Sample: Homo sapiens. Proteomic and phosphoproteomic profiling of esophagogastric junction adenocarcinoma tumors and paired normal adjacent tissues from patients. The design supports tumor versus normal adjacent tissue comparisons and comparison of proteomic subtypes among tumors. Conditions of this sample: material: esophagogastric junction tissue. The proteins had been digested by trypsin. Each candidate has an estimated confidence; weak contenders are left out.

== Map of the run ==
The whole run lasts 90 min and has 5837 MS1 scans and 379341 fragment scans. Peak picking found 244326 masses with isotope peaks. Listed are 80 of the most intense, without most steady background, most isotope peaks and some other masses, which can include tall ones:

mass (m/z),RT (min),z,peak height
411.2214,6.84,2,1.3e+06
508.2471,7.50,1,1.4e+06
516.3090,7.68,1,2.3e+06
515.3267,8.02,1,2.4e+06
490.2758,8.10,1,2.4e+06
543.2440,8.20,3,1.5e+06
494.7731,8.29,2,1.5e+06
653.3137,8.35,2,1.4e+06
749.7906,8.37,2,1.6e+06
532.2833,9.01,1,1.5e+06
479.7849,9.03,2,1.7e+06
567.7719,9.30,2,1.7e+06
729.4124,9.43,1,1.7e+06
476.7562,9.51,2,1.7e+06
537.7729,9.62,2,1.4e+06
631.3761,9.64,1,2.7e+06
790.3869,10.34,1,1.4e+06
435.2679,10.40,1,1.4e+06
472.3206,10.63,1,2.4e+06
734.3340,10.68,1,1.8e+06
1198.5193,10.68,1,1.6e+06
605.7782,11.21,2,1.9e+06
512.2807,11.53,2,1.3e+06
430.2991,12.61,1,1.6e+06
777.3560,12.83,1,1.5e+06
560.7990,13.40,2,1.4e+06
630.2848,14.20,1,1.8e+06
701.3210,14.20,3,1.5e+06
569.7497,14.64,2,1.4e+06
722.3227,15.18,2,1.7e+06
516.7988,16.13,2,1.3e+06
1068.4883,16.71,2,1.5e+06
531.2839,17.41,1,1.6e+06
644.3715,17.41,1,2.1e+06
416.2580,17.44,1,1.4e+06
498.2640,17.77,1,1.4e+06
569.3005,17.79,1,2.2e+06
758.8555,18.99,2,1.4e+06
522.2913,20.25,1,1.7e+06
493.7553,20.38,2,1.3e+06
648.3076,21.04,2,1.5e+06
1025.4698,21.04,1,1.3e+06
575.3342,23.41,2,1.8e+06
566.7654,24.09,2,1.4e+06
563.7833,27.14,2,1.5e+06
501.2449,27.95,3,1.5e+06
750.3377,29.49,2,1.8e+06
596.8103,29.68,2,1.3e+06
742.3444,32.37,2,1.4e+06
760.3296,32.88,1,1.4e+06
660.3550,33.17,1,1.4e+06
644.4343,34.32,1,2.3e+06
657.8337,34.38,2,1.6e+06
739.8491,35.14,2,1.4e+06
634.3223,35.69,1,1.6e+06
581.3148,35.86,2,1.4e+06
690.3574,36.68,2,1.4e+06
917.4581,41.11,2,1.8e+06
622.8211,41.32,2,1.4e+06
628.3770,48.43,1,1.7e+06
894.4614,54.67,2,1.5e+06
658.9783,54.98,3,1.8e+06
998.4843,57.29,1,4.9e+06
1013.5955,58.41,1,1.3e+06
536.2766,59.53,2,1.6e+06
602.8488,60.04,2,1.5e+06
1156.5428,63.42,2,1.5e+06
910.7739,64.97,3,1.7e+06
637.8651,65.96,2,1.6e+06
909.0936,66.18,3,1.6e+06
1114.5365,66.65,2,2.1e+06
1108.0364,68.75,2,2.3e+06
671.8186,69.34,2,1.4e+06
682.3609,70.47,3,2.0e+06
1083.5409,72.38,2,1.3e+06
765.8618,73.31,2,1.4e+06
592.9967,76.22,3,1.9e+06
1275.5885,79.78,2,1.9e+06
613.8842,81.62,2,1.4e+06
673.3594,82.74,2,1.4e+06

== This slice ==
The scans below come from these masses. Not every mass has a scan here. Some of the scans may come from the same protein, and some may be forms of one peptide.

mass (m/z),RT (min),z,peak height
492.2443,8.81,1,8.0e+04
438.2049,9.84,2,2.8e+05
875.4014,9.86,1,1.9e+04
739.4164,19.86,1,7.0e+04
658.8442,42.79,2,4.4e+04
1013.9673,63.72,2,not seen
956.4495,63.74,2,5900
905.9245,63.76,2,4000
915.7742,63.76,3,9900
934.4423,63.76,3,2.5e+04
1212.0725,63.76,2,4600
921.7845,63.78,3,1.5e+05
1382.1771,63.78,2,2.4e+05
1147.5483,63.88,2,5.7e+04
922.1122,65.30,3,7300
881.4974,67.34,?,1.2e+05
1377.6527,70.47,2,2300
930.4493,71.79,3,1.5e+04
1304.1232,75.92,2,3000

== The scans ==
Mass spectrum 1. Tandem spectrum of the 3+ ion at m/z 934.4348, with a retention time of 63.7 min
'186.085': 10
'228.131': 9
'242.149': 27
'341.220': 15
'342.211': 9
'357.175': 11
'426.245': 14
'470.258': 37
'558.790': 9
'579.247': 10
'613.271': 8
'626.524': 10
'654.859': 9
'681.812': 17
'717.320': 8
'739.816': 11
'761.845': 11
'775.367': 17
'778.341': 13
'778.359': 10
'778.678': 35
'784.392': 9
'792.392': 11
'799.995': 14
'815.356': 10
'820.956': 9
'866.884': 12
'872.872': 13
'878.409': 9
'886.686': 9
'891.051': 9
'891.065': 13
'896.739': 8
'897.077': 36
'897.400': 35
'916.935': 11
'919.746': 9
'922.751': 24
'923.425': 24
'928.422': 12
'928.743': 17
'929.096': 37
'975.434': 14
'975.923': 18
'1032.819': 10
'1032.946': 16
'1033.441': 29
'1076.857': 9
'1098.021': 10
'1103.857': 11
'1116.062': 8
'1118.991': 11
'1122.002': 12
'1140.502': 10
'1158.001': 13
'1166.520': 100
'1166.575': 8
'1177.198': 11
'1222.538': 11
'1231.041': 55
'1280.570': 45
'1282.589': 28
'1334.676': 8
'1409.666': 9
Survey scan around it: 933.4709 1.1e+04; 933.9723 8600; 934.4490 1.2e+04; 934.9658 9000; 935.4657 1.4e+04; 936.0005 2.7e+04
Best candidate: none found

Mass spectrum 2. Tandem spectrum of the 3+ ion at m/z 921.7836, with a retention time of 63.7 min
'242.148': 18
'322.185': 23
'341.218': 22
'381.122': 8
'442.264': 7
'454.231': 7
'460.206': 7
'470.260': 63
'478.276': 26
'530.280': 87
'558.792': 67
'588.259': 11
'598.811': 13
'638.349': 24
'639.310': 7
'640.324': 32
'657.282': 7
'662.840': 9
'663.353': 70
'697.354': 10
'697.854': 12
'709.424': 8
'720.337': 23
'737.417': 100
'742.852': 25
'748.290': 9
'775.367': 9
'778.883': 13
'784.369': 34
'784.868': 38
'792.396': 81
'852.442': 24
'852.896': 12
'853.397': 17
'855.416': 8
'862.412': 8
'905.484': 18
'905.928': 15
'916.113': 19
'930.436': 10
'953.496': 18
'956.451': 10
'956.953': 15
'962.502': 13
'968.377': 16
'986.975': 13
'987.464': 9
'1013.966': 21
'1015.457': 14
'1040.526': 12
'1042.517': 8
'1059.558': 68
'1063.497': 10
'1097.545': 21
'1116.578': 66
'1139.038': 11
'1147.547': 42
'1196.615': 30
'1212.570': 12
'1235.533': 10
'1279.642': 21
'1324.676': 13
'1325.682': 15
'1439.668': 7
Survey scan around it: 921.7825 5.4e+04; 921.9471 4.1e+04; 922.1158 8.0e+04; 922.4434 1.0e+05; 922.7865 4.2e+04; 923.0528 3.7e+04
Best candidate: LQVEPAVDTSGVQC(+57.02)YGPGIEGQGVFR (prob. 99%)
Protein: Filamin-A (FLNA, P21333)
Identified fragments:
- 737.417: b7+
- 530.280: y10++
- 792.396: y7+
- 663.353: y6+
- 1059.558: y10+
- 558.792: y11++
- 1116.578: y11+
- 470.260: b4+
- 1147.547: y22++
- 784.868: y14++ M+1
- 784.369: y14++
- 640.324: y12++
- 1196.615: b12+
- 478.276: y4+
- 852.442: b8+
- 638.349: b6+
- 322.185: y2+
- 720.337: y13++
- 341.218: b3+
- 1097.545: b11+
- 1013.966: y19++
- 1279.642: y12+
- 916.113: p-NH3+++
- 905.484: y8+
- 953.496: b9+
- 242.148: b2+
- 853.397: y16-H2O++
- 956.953: y18++ M+1
- 1325.682: b13+ M+1
- 905.928: y17++
- 962.502: y9+
- 1324.676: b13+
- 1040.526: b10+
- 1139.038: y22-NH3++
- 956.451: y18++
- 1063.497: y20++
- 775.367: y7-NH3+
- 709.424: a7+
- 381.122: int C(+57.02)YG
- 862.412: y16++
- 1439.668: y13+
- 442.264: a4+
- 454.231: int QVEP

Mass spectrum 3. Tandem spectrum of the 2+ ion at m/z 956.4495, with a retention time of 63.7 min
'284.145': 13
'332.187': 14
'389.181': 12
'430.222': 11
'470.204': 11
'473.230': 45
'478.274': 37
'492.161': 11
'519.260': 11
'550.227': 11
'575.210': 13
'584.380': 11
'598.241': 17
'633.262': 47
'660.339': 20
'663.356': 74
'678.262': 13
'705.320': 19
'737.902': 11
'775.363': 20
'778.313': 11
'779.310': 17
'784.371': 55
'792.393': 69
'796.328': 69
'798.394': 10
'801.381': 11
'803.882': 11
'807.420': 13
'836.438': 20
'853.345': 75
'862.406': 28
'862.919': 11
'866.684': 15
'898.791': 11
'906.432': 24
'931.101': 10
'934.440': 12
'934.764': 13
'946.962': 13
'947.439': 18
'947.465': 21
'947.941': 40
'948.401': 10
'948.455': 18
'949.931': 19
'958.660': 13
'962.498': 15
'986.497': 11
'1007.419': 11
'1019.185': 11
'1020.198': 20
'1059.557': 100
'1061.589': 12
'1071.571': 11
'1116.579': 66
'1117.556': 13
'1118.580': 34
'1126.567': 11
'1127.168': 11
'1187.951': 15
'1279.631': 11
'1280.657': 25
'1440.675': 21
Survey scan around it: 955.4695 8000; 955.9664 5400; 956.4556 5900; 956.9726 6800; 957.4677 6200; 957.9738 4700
Compared with scan 2, this peptide measures about 851.44 Da lighter. Recurring here: scan 2's y6+, y7+, y9+, y10+, y11+, y12+, y14++ and y16++. Moved by the same mass: scan 2's b13+ to 473.230 (b5+ here).
Best candidate: TSGVQC(+57.02)YGPGIEGQGVFR (prob. 99%)
Protein: Filamin-A (FLNA, P21333)
Identified fragments:
- 1059.557: y10+
- 853.345: b8+
- 663.356: y6+
- 796.328: b7+
- 792.393: y7+
- 1116.579: y11+
- 784.371: y14++
- 633.262: b6+
- 473.230: b5+
- 947.941: p-NH3++
- 478.274: y4+
- 862.406: y16++
- 775.363: y7-NH3+
- 947.439: p-H2O++
- 779.310: b7-NH3+
- 962.498: y9+
- 778.313: b7-H2O+
- 1007.419: b10+
- 1279.631: y12+

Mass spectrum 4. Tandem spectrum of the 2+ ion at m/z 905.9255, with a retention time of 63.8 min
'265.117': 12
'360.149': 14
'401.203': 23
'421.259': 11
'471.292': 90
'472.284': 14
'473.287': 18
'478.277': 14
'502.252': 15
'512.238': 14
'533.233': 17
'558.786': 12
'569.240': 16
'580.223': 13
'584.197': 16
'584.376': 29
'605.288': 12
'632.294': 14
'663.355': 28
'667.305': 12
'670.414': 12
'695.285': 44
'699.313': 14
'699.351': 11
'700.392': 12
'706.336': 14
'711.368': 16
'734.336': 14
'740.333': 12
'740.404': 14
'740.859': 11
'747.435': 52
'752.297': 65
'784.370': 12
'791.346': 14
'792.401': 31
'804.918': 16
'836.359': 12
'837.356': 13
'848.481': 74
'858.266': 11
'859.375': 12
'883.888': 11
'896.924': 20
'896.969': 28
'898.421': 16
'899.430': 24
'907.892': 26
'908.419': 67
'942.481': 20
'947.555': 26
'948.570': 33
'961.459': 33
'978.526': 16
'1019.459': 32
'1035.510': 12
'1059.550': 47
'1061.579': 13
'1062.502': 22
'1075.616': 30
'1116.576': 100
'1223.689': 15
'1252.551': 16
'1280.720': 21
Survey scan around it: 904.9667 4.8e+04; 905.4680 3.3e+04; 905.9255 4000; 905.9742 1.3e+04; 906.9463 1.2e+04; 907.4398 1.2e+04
Compared with scan 3, this peptide measures about 101.05 Da lighter. The peaks in common include scan 3's y4+, y6+, y7+, y10+, y11+ and y14++. Moved by the same mass: scan 3's b7+ to 695.285 (b6+ here), b8+ to 752.297 (b7+ here).
Best candidate: SGVQC(+57.02)YGPGIEGQGVFR (prob. 85%) or anything else (prob. 15%)
Protein: Filamin-A (FLNA, P21333)
Identified fragments:
- 1116.576: y11+
- 752.297: b7+
- 1059.550: y10+
- 695.285: b6+
- 1019.459: b10+
- 792.401: y7+
- 663.355: y6+
- 896.924: p-H2O++
- 478.277: y4+
- 784.370: y14++
- 558.786: y11++
- 421.259: y3+

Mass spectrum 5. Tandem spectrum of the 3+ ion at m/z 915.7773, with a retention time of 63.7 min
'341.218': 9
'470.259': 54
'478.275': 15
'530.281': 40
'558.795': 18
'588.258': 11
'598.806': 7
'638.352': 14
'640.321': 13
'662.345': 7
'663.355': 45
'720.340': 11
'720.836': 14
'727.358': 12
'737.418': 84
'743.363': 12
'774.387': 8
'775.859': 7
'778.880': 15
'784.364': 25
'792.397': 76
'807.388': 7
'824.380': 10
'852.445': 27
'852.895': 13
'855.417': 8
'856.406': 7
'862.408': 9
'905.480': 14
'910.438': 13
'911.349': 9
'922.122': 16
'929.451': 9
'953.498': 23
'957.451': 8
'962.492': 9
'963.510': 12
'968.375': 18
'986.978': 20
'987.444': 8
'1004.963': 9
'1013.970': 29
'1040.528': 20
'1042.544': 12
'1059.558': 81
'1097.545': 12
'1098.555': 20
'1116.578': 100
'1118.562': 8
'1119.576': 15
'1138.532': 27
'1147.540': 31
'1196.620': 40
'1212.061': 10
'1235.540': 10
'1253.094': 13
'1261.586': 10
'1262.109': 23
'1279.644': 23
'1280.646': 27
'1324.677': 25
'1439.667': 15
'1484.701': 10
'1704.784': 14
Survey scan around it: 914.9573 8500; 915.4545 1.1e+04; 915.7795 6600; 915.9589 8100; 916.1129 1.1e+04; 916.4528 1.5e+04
Best candidate: no reliable match

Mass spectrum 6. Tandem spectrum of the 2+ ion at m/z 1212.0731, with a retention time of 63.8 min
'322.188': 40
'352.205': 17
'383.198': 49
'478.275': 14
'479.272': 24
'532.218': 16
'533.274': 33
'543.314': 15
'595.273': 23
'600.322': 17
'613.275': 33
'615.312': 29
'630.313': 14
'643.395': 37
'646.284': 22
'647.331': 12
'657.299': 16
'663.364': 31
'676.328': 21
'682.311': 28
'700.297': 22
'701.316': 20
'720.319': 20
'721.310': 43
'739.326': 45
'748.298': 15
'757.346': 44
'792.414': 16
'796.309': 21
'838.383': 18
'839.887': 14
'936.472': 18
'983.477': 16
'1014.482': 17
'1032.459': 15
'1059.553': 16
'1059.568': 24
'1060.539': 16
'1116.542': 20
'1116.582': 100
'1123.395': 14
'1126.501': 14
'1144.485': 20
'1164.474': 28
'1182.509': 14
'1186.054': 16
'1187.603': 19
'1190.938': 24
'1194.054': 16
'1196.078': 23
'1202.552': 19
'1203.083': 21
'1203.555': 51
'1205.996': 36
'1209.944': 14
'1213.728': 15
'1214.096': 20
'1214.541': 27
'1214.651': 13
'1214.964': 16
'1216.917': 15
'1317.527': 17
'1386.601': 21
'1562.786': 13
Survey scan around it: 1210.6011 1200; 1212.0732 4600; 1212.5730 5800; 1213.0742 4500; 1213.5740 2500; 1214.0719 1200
Compared with scan 2, the neutral mass is about 340.20 Da lighter. The two peak together, so the shorter may have broken off the longer in the ion source. The peaks in common include scan 2's y2+, y4+, y6+, y7+, y10+ and y11+. Moved by the same mass: that scan's b11+ to 757.346 (b8+ here).
Best candidate: EPAVDTSGVQC(+57.02)YGPGIEGQGVFR (prob. 80%) or anything else (prob. 20%)
Protein: Filamin-A (FLNA, P21333), if the peptide is right
Identified fragments:
- 1116.582: y11+
- 1203.555: p-NH3++
- 739.326: b8-H2O+
- 757.346: b8+
- 322.188: y2+
- 613.275: b6+
- 663.364: y6+
- 682.311: b7-H2O+
- 595.273: b6-H2O+
- 1203.083: p-H2O++
- 1144.485: b11+
- 838.383: b9-H2O+
- 1059.553: y10+
- 792.414: y7+
- 1126.501: b11-H2O+
- 478.275: y4+

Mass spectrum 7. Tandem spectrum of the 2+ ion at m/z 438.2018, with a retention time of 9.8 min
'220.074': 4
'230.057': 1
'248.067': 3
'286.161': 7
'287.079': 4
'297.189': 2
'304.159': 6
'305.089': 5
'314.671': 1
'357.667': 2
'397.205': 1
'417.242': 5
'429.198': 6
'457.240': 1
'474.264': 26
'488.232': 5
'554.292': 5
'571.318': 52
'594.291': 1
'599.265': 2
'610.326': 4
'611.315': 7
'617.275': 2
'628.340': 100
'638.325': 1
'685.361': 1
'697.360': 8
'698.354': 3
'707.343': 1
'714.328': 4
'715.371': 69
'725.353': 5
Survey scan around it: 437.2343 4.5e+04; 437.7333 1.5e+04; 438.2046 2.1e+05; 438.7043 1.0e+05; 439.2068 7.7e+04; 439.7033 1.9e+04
Best candidate: C(+57.02)SGPGLER (prob. 99%)
Protein: Filamin-A (FLNA, P21333)
Identified fragments:
- 628.340: y6+
- 715.371: y7+
- 571.318: y5+
- 474.264: y4+
- 697.360: y7-H2O+
- 286.161: y5++
- 611.315: y6-NH3+
- 304.159: y2+
- 429.198: p-H2O++
- 554.292: y5-NH3+
- 417.242: y3+
- 305.089: b3+
- 220.074: a2+
- 287.079: b3-H2O+
- 610.326: y6-H2O+
- 698.354: y7-NH3+
- 248.067: b2+
- 457.240: y4-NH3+
- 397.205: int PGLE
- 314.671: y6++
- 230.057: b2-H2O+

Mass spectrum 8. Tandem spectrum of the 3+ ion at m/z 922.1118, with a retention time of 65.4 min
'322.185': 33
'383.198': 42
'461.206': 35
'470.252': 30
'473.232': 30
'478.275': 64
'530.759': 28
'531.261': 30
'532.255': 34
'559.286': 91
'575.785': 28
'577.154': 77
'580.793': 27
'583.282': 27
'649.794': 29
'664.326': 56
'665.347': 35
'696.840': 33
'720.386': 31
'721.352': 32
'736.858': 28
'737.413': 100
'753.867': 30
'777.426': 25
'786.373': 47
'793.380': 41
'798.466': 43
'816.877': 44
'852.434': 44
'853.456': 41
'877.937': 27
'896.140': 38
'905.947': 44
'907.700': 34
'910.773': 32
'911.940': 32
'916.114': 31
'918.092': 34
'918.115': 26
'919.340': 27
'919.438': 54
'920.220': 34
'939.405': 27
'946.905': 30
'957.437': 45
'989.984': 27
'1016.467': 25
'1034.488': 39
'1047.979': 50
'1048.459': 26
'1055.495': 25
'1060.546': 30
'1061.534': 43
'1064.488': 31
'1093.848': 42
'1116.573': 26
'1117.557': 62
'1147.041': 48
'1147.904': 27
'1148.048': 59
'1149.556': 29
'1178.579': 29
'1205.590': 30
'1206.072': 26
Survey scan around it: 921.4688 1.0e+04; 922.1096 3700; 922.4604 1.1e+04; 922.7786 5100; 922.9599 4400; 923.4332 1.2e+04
Relative to scan 2, the neutral mass is about 0.98 Da heavier. The peaks in common include scan 2's b4+, b7+, b8+, y2+ and y4+. Shifted by that mass, divided by the ion's charge: that scan's y6+ to 664.326, y7+ to 793.380, y10+ to 1060.546, y11+ to 1117.557, y11++ to 559.286.
Best candidate: LQVEPAVDTSGVQC(+57.02)YGPGIEGQ(+0.98)GVFR (prob. 85%) or anything else (prob. 15%)
Protein: Filamin-A (FLNA, P21333)
Identified fragments:
- 737.413: b7+
- 559.286: y11++
- 478.275: y4+
- 1117.557: y11+
- 1148.048: y22++
- 664.326: y6+
- 852.434: b8+
- 793.380: y7+
- 322.185: y2+
- 720.386: b7-NH3+
- 916.114: p-H2O+++
- 470.252: b4+
- 473.232: y9-H2O++
- 1060.546: y10+
- 1178.579: b12-H2O+
- 1055.495: y20-NH3++

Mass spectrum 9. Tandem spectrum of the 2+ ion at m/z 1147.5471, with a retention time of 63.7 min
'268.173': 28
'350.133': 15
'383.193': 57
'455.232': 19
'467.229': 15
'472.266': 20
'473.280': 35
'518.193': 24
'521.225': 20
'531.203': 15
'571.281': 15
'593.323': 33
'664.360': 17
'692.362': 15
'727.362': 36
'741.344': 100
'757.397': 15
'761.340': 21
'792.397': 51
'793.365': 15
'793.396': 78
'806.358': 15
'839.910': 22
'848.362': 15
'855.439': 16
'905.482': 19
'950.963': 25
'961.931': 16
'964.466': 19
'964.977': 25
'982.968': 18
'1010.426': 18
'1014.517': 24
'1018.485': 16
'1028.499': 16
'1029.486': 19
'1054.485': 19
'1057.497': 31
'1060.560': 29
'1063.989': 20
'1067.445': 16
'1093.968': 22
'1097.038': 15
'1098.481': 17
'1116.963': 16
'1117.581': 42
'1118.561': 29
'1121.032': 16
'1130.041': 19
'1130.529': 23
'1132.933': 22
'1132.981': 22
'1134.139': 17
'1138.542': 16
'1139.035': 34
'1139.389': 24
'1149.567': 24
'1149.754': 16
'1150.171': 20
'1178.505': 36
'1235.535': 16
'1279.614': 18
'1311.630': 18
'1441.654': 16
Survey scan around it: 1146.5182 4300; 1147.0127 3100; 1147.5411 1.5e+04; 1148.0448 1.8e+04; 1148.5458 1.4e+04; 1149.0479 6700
Relative to scan 3, the neutral mass is about 382.20 Da heavier. The peaks in common include scan 3's y7+. Moved by the same mass: that scan's b7+ to 1178.505 (b11+ here), b8+ to 1235.535 (b12+ here).
Best candidate: PAVDTSGVQC(+57.02)YGPGIEGQGVFR (prob. 65%) or anything else (prob. 35%)
Protein: Filamin-A (FLNA, P21333), if the peptide is right
Identified fragments:
- 383.193: b4+
- 792.397: y7+
- 727.362: b8+
- 1178.505: b11+
- 1139.035: p-NH3++
- 905.482: y8+
- 1054.485: y20-H2O++
- 1235.535: b12+
- 1138.542: p-H2O++

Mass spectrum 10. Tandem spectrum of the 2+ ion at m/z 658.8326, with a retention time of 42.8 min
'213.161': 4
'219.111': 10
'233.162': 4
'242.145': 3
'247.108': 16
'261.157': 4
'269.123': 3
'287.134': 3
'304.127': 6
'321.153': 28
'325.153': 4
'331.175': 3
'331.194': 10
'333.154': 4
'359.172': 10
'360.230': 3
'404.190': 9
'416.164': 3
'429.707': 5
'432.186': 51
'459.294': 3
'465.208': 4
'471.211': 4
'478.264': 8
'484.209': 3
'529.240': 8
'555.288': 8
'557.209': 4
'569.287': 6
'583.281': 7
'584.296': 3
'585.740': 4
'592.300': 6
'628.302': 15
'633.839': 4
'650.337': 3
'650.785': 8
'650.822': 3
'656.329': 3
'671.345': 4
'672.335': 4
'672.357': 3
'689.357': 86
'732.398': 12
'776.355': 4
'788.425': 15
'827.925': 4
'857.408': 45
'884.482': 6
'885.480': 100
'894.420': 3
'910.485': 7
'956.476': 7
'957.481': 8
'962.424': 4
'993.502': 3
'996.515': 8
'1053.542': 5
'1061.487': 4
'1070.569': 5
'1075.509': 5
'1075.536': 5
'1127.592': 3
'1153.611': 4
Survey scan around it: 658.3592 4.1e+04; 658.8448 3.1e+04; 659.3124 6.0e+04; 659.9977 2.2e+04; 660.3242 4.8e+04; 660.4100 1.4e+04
Best candidate: (+26.02)-YGGQPVPNFPSK (prob. 90%)
Protein: Filamin-A (FLNA, P21333)
Identified fragments:
- 885.480: y8+
- 689.357: y6+
- 432.186: b4+
- 247.108: b2+
- 788.425: y7+
- 628.302: b6+
- 219.111: a2+
- 359.172: int PNF
- 331.194: y3+
- 404.190: a4+
- 996.515: y9-NH3+
- 555.288: y11-H2O++
- 529.240: b5+
- 478.264: y4+
- 592.300: y5+
- 304.127: b3+
- 1070.569: y10+
- 1053.542: y10-NH3+
- 671.345: y6-H2O+
- 672.335: y6-NH3+
- 1127.592: y11+

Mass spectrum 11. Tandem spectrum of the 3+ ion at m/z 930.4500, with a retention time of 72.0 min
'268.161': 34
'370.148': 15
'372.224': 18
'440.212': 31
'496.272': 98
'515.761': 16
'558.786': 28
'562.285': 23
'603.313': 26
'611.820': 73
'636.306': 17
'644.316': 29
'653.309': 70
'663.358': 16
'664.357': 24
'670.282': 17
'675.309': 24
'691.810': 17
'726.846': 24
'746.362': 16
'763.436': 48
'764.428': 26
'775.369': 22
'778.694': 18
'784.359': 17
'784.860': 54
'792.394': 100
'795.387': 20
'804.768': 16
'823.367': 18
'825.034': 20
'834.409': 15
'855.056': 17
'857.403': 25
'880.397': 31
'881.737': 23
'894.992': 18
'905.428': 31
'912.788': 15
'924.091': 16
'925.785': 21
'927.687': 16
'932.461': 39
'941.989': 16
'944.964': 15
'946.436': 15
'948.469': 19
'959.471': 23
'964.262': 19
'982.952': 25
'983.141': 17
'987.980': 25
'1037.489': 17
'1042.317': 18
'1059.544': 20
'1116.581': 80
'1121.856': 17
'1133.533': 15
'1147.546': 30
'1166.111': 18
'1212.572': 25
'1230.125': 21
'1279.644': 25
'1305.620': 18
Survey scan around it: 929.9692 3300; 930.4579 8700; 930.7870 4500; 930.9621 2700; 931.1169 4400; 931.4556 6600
Best candidate: (+26.02)-LQVEPAVDTSGVQC(+57.02)YGPGIEGQGVFR (prob. 40%) or anything else (prob. 60%)
Protein: Filamin-A (FLNA, P21333), if the peptide is right
Identified fragments:
- 792.394: y7+
- 496.272: b4+
- 1116.581: y11+
- 763.436: b7+
- 268.161: b2+
- 1147.546: y22++
- 558.786: y11++
- 1279.644: y12+
- 664.357: b6+
- 775.369: y7-NH3+
- 1059.544: y10+
- 784.359: y14++
- 663.358: y6+

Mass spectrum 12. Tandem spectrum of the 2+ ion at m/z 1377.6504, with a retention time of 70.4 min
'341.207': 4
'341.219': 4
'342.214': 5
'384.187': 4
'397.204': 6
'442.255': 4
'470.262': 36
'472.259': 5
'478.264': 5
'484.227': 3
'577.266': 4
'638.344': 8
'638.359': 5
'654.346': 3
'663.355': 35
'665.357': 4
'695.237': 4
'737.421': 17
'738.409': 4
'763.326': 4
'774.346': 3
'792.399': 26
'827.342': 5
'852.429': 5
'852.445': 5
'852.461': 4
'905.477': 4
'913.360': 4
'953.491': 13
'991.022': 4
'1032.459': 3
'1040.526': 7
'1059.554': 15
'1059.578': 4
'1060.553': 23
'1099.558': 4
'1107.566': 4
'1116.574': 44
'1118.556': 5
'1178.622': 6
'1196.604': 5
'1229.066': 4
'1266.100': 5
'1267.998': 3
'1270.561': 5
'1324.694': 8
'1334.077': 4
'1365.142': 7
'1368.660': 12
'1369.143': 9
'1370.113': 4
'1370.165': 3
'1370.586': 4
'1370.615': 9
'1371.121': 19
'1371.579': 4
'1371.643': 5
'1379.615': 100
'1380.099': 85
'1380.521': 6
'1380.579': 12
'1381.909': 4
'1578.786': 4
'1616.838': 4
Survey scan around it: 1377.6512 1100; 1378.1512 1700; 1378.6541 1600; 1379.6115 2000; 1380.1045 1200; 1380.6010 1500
Compared with scan 2, this peptide measures about 9.04 Da lighter. Shared peaks include that scan's b10+, b12+, b13+, y6+, y7+, y8+, y10+ and y11+.
Best candidate: LQVEPAVDTSGVQC(+47.98)YGPGIEGQGVFR (prob. 85%) or anything else (prob. 15%)
Protein: Filamin-A (FLNA, P21333)
Identified fragments:
- 1116.574: y11+
- 470.262: b4+
- 663.355: y6+
- 792.399: y7+
- 737.421: b7+
- 1059.554: y10+
- 953.491: b9+
- 1368.660: p-H2O++
- 1369.143: p-NH3++
- 638.344: b6+
- 1324.694: b13+
- 1040.526: b10+
- 1178.622: b12-H2O+
- 852.445: b8+
- 1196.604: b12+
- 341.219: b3+
- 905.477: y8+
- 1099.558: y11-NH3+

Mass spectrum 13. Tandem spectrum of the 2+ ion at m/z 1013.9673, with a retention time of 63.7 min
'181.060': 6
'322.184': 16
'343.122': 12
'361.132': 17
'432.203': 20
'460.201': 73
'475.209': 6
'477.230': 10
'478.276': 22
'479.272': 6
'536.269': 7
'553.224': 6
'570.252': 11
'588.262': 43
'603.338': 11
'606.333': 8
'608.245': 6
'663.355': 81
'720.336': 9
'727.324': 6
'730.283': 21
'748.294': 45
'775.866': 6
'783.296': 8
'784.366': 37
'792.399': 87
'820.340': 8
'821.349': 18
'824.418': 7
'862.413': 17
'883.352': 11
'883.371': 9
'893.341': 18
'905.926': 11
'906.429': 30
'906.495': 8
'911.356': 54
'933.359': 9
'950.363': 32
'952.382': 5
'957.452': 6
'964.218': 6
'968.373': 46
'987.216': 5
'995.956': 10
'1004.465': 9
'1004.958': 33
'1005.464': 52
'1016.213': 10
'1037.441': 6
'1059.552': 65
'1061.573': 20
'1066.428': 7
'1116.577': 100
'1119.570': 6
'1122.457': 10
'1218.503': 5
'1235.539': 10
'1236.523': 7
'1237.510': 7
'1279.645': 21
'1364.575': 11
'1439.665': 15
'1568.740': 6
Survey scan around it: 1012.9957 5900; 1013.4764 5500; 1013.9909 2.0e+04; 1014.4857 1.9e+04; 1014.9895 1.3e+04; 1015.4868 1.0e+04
Compared with scan 3, this peptide measures about 115.04 Da heavier. Shared peaks include that scan's y4+, y6+, y7+, y10+, y11+, y12+, y14++ and y16++. Shifted by that mass: scan 3's b5+ to 588.262 (b6+ here), b6+ to 748.294 (b7+ here), b7+ to 911.356 (b8+ here), b8+ to 968.373 (b9+ here), b10+ to 1122.457 (b11+ here).
Best candidate: DTSGVQC(+57.02)YGPGIEGQGVFR (prob. 99%)
Protein: Filamin-A (FLNA, P21333)
Identified fragments:
- 1116.577: y11+
- 792.399: y7+
- 663.355: y6+
- 460.201: b5+
- 1059.552: y10+
- 911.356: b8+
- 1005.464: p-NH3++
- 968.373: b9+
- 748.294: b7+
- 588.262: b6+
- 784.366: y14++
- 1004.958: p-H2O++
- 950.363: b9-H2O+
- 478.276: y4+
- 1279.645: y12+
- 730.283: b7-H2O+
- 893.341: b8-H2O+
- 862.413: y16++
- 361.132: b4+
- 322.184: y2+
- 1439.665: y13+
- 343.122: b4-H2O+
- 570.252: b6-H2O+
- 883.352: a8+
- 905.926: y17++
- 1364.575: b13+
- 1235.539: b12+
- 1122.457: b11+
- 720.336: y13++
- 606.333: y5+
- 775.866: y14-NH3++
- 1218.503: b12-NH3+

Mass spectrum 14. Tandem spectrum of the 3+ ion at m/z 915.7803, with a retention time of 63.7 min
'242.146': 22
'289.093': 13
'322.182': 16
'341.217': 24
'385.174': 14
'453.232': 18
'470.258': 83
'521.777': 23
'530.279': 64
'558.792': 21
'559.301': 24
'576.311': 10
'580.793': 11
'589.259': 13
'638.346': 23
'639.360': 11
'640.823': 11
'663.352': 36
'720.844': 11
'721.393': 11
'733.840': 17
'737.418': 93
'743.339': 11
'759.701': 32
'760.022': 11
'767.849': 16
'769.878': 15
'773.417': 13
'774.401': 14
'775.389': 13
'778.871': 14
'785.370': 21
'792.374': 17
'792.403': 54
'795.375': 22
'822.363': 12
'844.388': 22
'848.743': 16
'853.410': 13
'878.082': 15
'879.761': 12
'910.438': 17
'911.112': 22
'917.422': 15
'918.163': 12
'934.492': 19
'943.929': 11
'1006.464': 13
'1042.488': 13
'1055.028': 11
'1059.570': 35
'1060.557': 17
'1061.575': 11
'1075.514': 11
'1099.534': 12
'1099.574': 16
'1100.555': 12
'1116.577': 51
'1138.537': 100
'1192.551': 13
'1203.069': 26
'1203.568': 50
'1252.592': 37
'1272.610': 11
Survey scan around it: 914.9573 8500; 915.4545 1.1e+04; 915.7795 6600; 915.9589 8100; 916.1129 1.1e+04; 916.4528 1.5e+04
Best candidate: LQVEPAVDT(-18.01)SGVQC(+57.02)YGPGIEGQGVFR (prob. 15%) or LQVEPAVD(-18.01)TSGVQC(+57.02)YGPGIEGQGVFR (prob. 10%) or LQVEPAVDTS(-18.01)GVQC(+57.02)YGPGIEGQGVFR (prob. 10%) or anything else (prob. 65%)
Protein: Filamin-A (FLNA, P21333), if the peptide is right
Identified fragments for the first candidate:
- 1138.537: y22++
- 737.418: b7+
- 470.258: b4+
- 530.279: y10++
- 792.403: y7+
- 1116.577: y11+
- 1203.568: y23++ M+1
- 1252.592: y24++
- 663.352: y6+
- 1059.570: y10+
- 1203.069: y23++
- 341.217: b3+
- 521.777: y10-NH3++
- 638.346: b6+
- 242.146: b2+
- 558.792: y11++
- 453.232: b4-NH3+
- 322.182: y2+
- 878.082: y25+++
- 774.401: y7-H2O+
- 853.410: y16-H2O++
- 289.093: int QC(+57.02)
- 1099.534: y11-NH3+

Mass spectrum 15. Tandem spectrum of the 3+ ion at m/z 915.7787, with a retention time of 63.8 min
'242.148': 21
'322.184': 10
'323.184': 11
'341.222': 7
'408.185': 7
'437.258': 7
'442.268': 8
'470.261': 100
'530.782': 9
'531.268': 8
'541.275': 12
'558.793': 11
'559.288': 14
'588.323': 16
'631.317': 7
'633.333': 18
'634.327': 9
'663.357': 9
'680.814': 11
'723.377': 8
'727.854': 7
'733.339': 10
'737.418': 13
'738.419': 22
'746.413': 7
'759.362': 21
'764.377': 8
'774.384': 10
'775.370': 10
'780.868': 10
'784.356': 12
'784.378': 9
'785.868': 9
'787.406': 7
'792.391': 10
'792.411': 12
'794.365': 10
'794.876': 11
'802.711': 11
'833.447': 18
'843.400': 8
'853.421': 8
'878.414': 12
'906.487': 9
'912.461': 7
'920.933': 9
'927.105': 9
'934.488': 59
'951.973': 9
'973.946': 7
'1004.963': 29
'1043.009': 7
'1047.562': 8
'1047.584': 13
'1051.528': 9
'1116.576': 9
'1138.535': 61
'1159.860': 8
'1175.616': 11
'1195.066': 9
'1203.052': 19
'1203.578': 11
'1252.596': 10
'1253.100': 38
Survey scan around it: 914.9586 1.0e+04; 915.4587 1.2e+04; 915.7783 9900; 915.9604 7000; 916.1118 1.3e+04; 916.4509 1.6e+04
Best candidate: LQVEPAVDT(-18.01)SGVQC(+57.02)YGPGIEGQGVFR (prob. 15%) or LQVEPAVD(-18.01)TSGVQC(+57.02)YGPGIEGQGVFR (prob. 10%) or LQVEPAVDTS(-18.01)GVQC(+57.02)YGPGIEGQGVFR (prob. 10%) or anything else (prob. 65%)
Protein: Filamin-A (FLNA, P21333), if the peptide is right
Identified fragments for the first candidate:
- 470.261: b4+
- 1138.535: y22++
- 1004.963: y19++
- 242.148: b2+
- 1203.052: y23++
- 737.418: b7+
- 558.793: y11++
- 322.184: y2+
- 1252.596: y24++
- 792.391: y7+
- 775.370: y7-NH3+
- 774.384: y7-H2O+
- 663.357: y6+
- 1116.576: y11+
- 784.378: y14++
- 442.268: a4+
- 853.421: y16-H2O++
- 631.317: y12-H2O++
- 341.222: b3+

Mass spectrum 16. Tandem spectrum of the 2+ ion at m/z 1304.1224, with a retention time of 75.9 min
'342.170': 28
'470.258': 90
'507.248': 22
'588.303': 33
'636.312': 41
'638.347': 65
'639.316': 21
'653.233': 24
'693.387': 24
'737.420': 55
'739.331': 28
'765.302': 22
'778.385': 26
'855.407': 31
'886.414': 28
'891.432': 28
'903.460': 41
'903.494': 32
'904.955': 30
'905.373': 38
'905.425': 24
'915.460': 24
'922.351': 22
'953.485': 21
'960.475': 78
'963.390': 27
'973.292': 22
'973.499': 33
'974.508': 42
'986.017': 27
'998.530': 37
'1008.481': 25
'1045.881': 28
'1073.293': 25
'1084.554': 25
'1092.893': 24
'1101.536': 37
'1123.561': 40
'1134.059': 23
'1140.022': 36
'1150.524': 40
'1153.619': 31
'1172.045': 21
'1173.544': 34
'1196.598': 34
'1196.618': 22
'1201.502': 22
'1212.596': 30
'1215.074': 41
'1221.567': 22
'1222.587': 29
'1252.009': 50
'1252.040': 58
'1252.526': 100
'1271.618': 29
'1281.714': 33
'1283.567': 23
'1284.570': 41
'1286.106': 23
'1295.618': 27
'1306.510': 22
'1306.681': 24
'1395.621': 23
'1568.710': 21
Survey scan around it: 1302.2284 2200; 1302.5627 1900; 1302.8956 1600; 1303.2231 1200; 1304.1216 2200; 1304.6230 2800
Compared with scan 2, the neutral mass is about 156.10 Da lighter. Shared peaks include scan 2's b4+, b6+, b7+, b9+ and b12+. Moved by the same mass: scan 2's y6+ to 507.248 (y5+ here), y10+ to 903.460 (y9+ here), y11+ to 960.475 (y10+ here), y12+ to 1123.561 (y11+ here), y13+ to 1283.567 (y12+ here).
Best candidate: LQVEPAVDTSGVQC(+57.02)YGPGIEGQGVF (prob. 90%)
Protein: Filamin-A (FLNA, P21333)
Identified fragments:
- 470.258: b4+
- 960.475: y10+
- 638.347: b6+
- 737.420: b7+
- 903.460: y9+
- 1123.561: y11+
- 886.414: y9-NH3+
- 1295.618: p-NH3++
- 1306.681: b13-H2O+
- 1283.567: y12+
- 507.248: y5+
- 1196.618: b12+
- 953.485: b9+

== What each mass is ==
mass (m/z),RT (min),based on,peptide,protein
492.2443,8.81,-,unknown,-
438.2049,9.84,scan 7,C(+57.02)SGPGLER,FLNA
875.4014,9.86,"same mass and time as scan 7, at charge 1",C(+57.02)SGPGLER,FLNA
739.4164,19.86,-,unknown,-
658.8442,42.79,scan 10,(+26.02)-YGGQPVPNFPSK,FLNA
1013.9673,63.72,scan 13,DTSGVQC(+57.02)YGPGIEGQGVFR,FLNA
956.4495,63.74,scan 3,TSGVQC(+57.02)YGPGIEGQGVFR,FLNA
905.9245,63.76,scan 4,SGVQC(+57.02)YGPGIEGQGVFR,FLNA
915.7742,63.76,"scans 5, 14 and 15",LQVEPAVDT(-18.01)SGVQC(+57.02)YGPGIEGQGVFR (only a guess),"FLNA, if the peptide is right"
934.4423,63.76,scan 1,unknown,-
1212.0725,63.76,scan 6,EPAVDTSGVQC(+57.02)YGPGIEGQGVFR (uncertain),"FLNA, if the peptide is right"
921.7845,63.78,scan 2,LQVEPAVDTSGVQC(+57.02)YGPGIEGQGVFR,FLNA
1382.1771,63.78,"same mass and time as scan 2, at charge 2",LQVEPAVDTSGVQC(+57.02)YGPGIEGQGVFR,FLNA
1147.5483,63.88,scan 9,PAVDTSGVQC(+57.02)YGPGIEGQGVFR (uncertain),"FLNA, if the peptide is right"
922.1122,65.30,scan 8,LQVEPAVDTSGVQC(+57.02)YGPGIEGQ(+0.98)GVFR,FLNA
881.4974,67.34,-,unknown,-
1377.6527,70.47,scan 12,LQVEPAVDTSGVQC(+47.98)YGPGIEGQGVFR,FLNA
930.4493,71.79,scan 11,(+26.02)-LQVEPAVDTSGVQC(+57.02)YGPGIEGQGVFR (only a guess),"FLNA, if the peptide is right"
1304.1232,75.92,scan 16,LQVEPAVDTSGVQC(+57.02)YGPGIEGQGVF,FLNA

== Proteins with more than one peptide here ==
- Scans 2, 3, 4, 7, 8, 10, 12, 13 and 16: 7 peptides of Filamin-A (FLNA, P21333). These scans cover residues 1165-1172 and 1235-1272 of its 2647 residues. Scans 6, 9, 11, 14 and 15 may belong here too.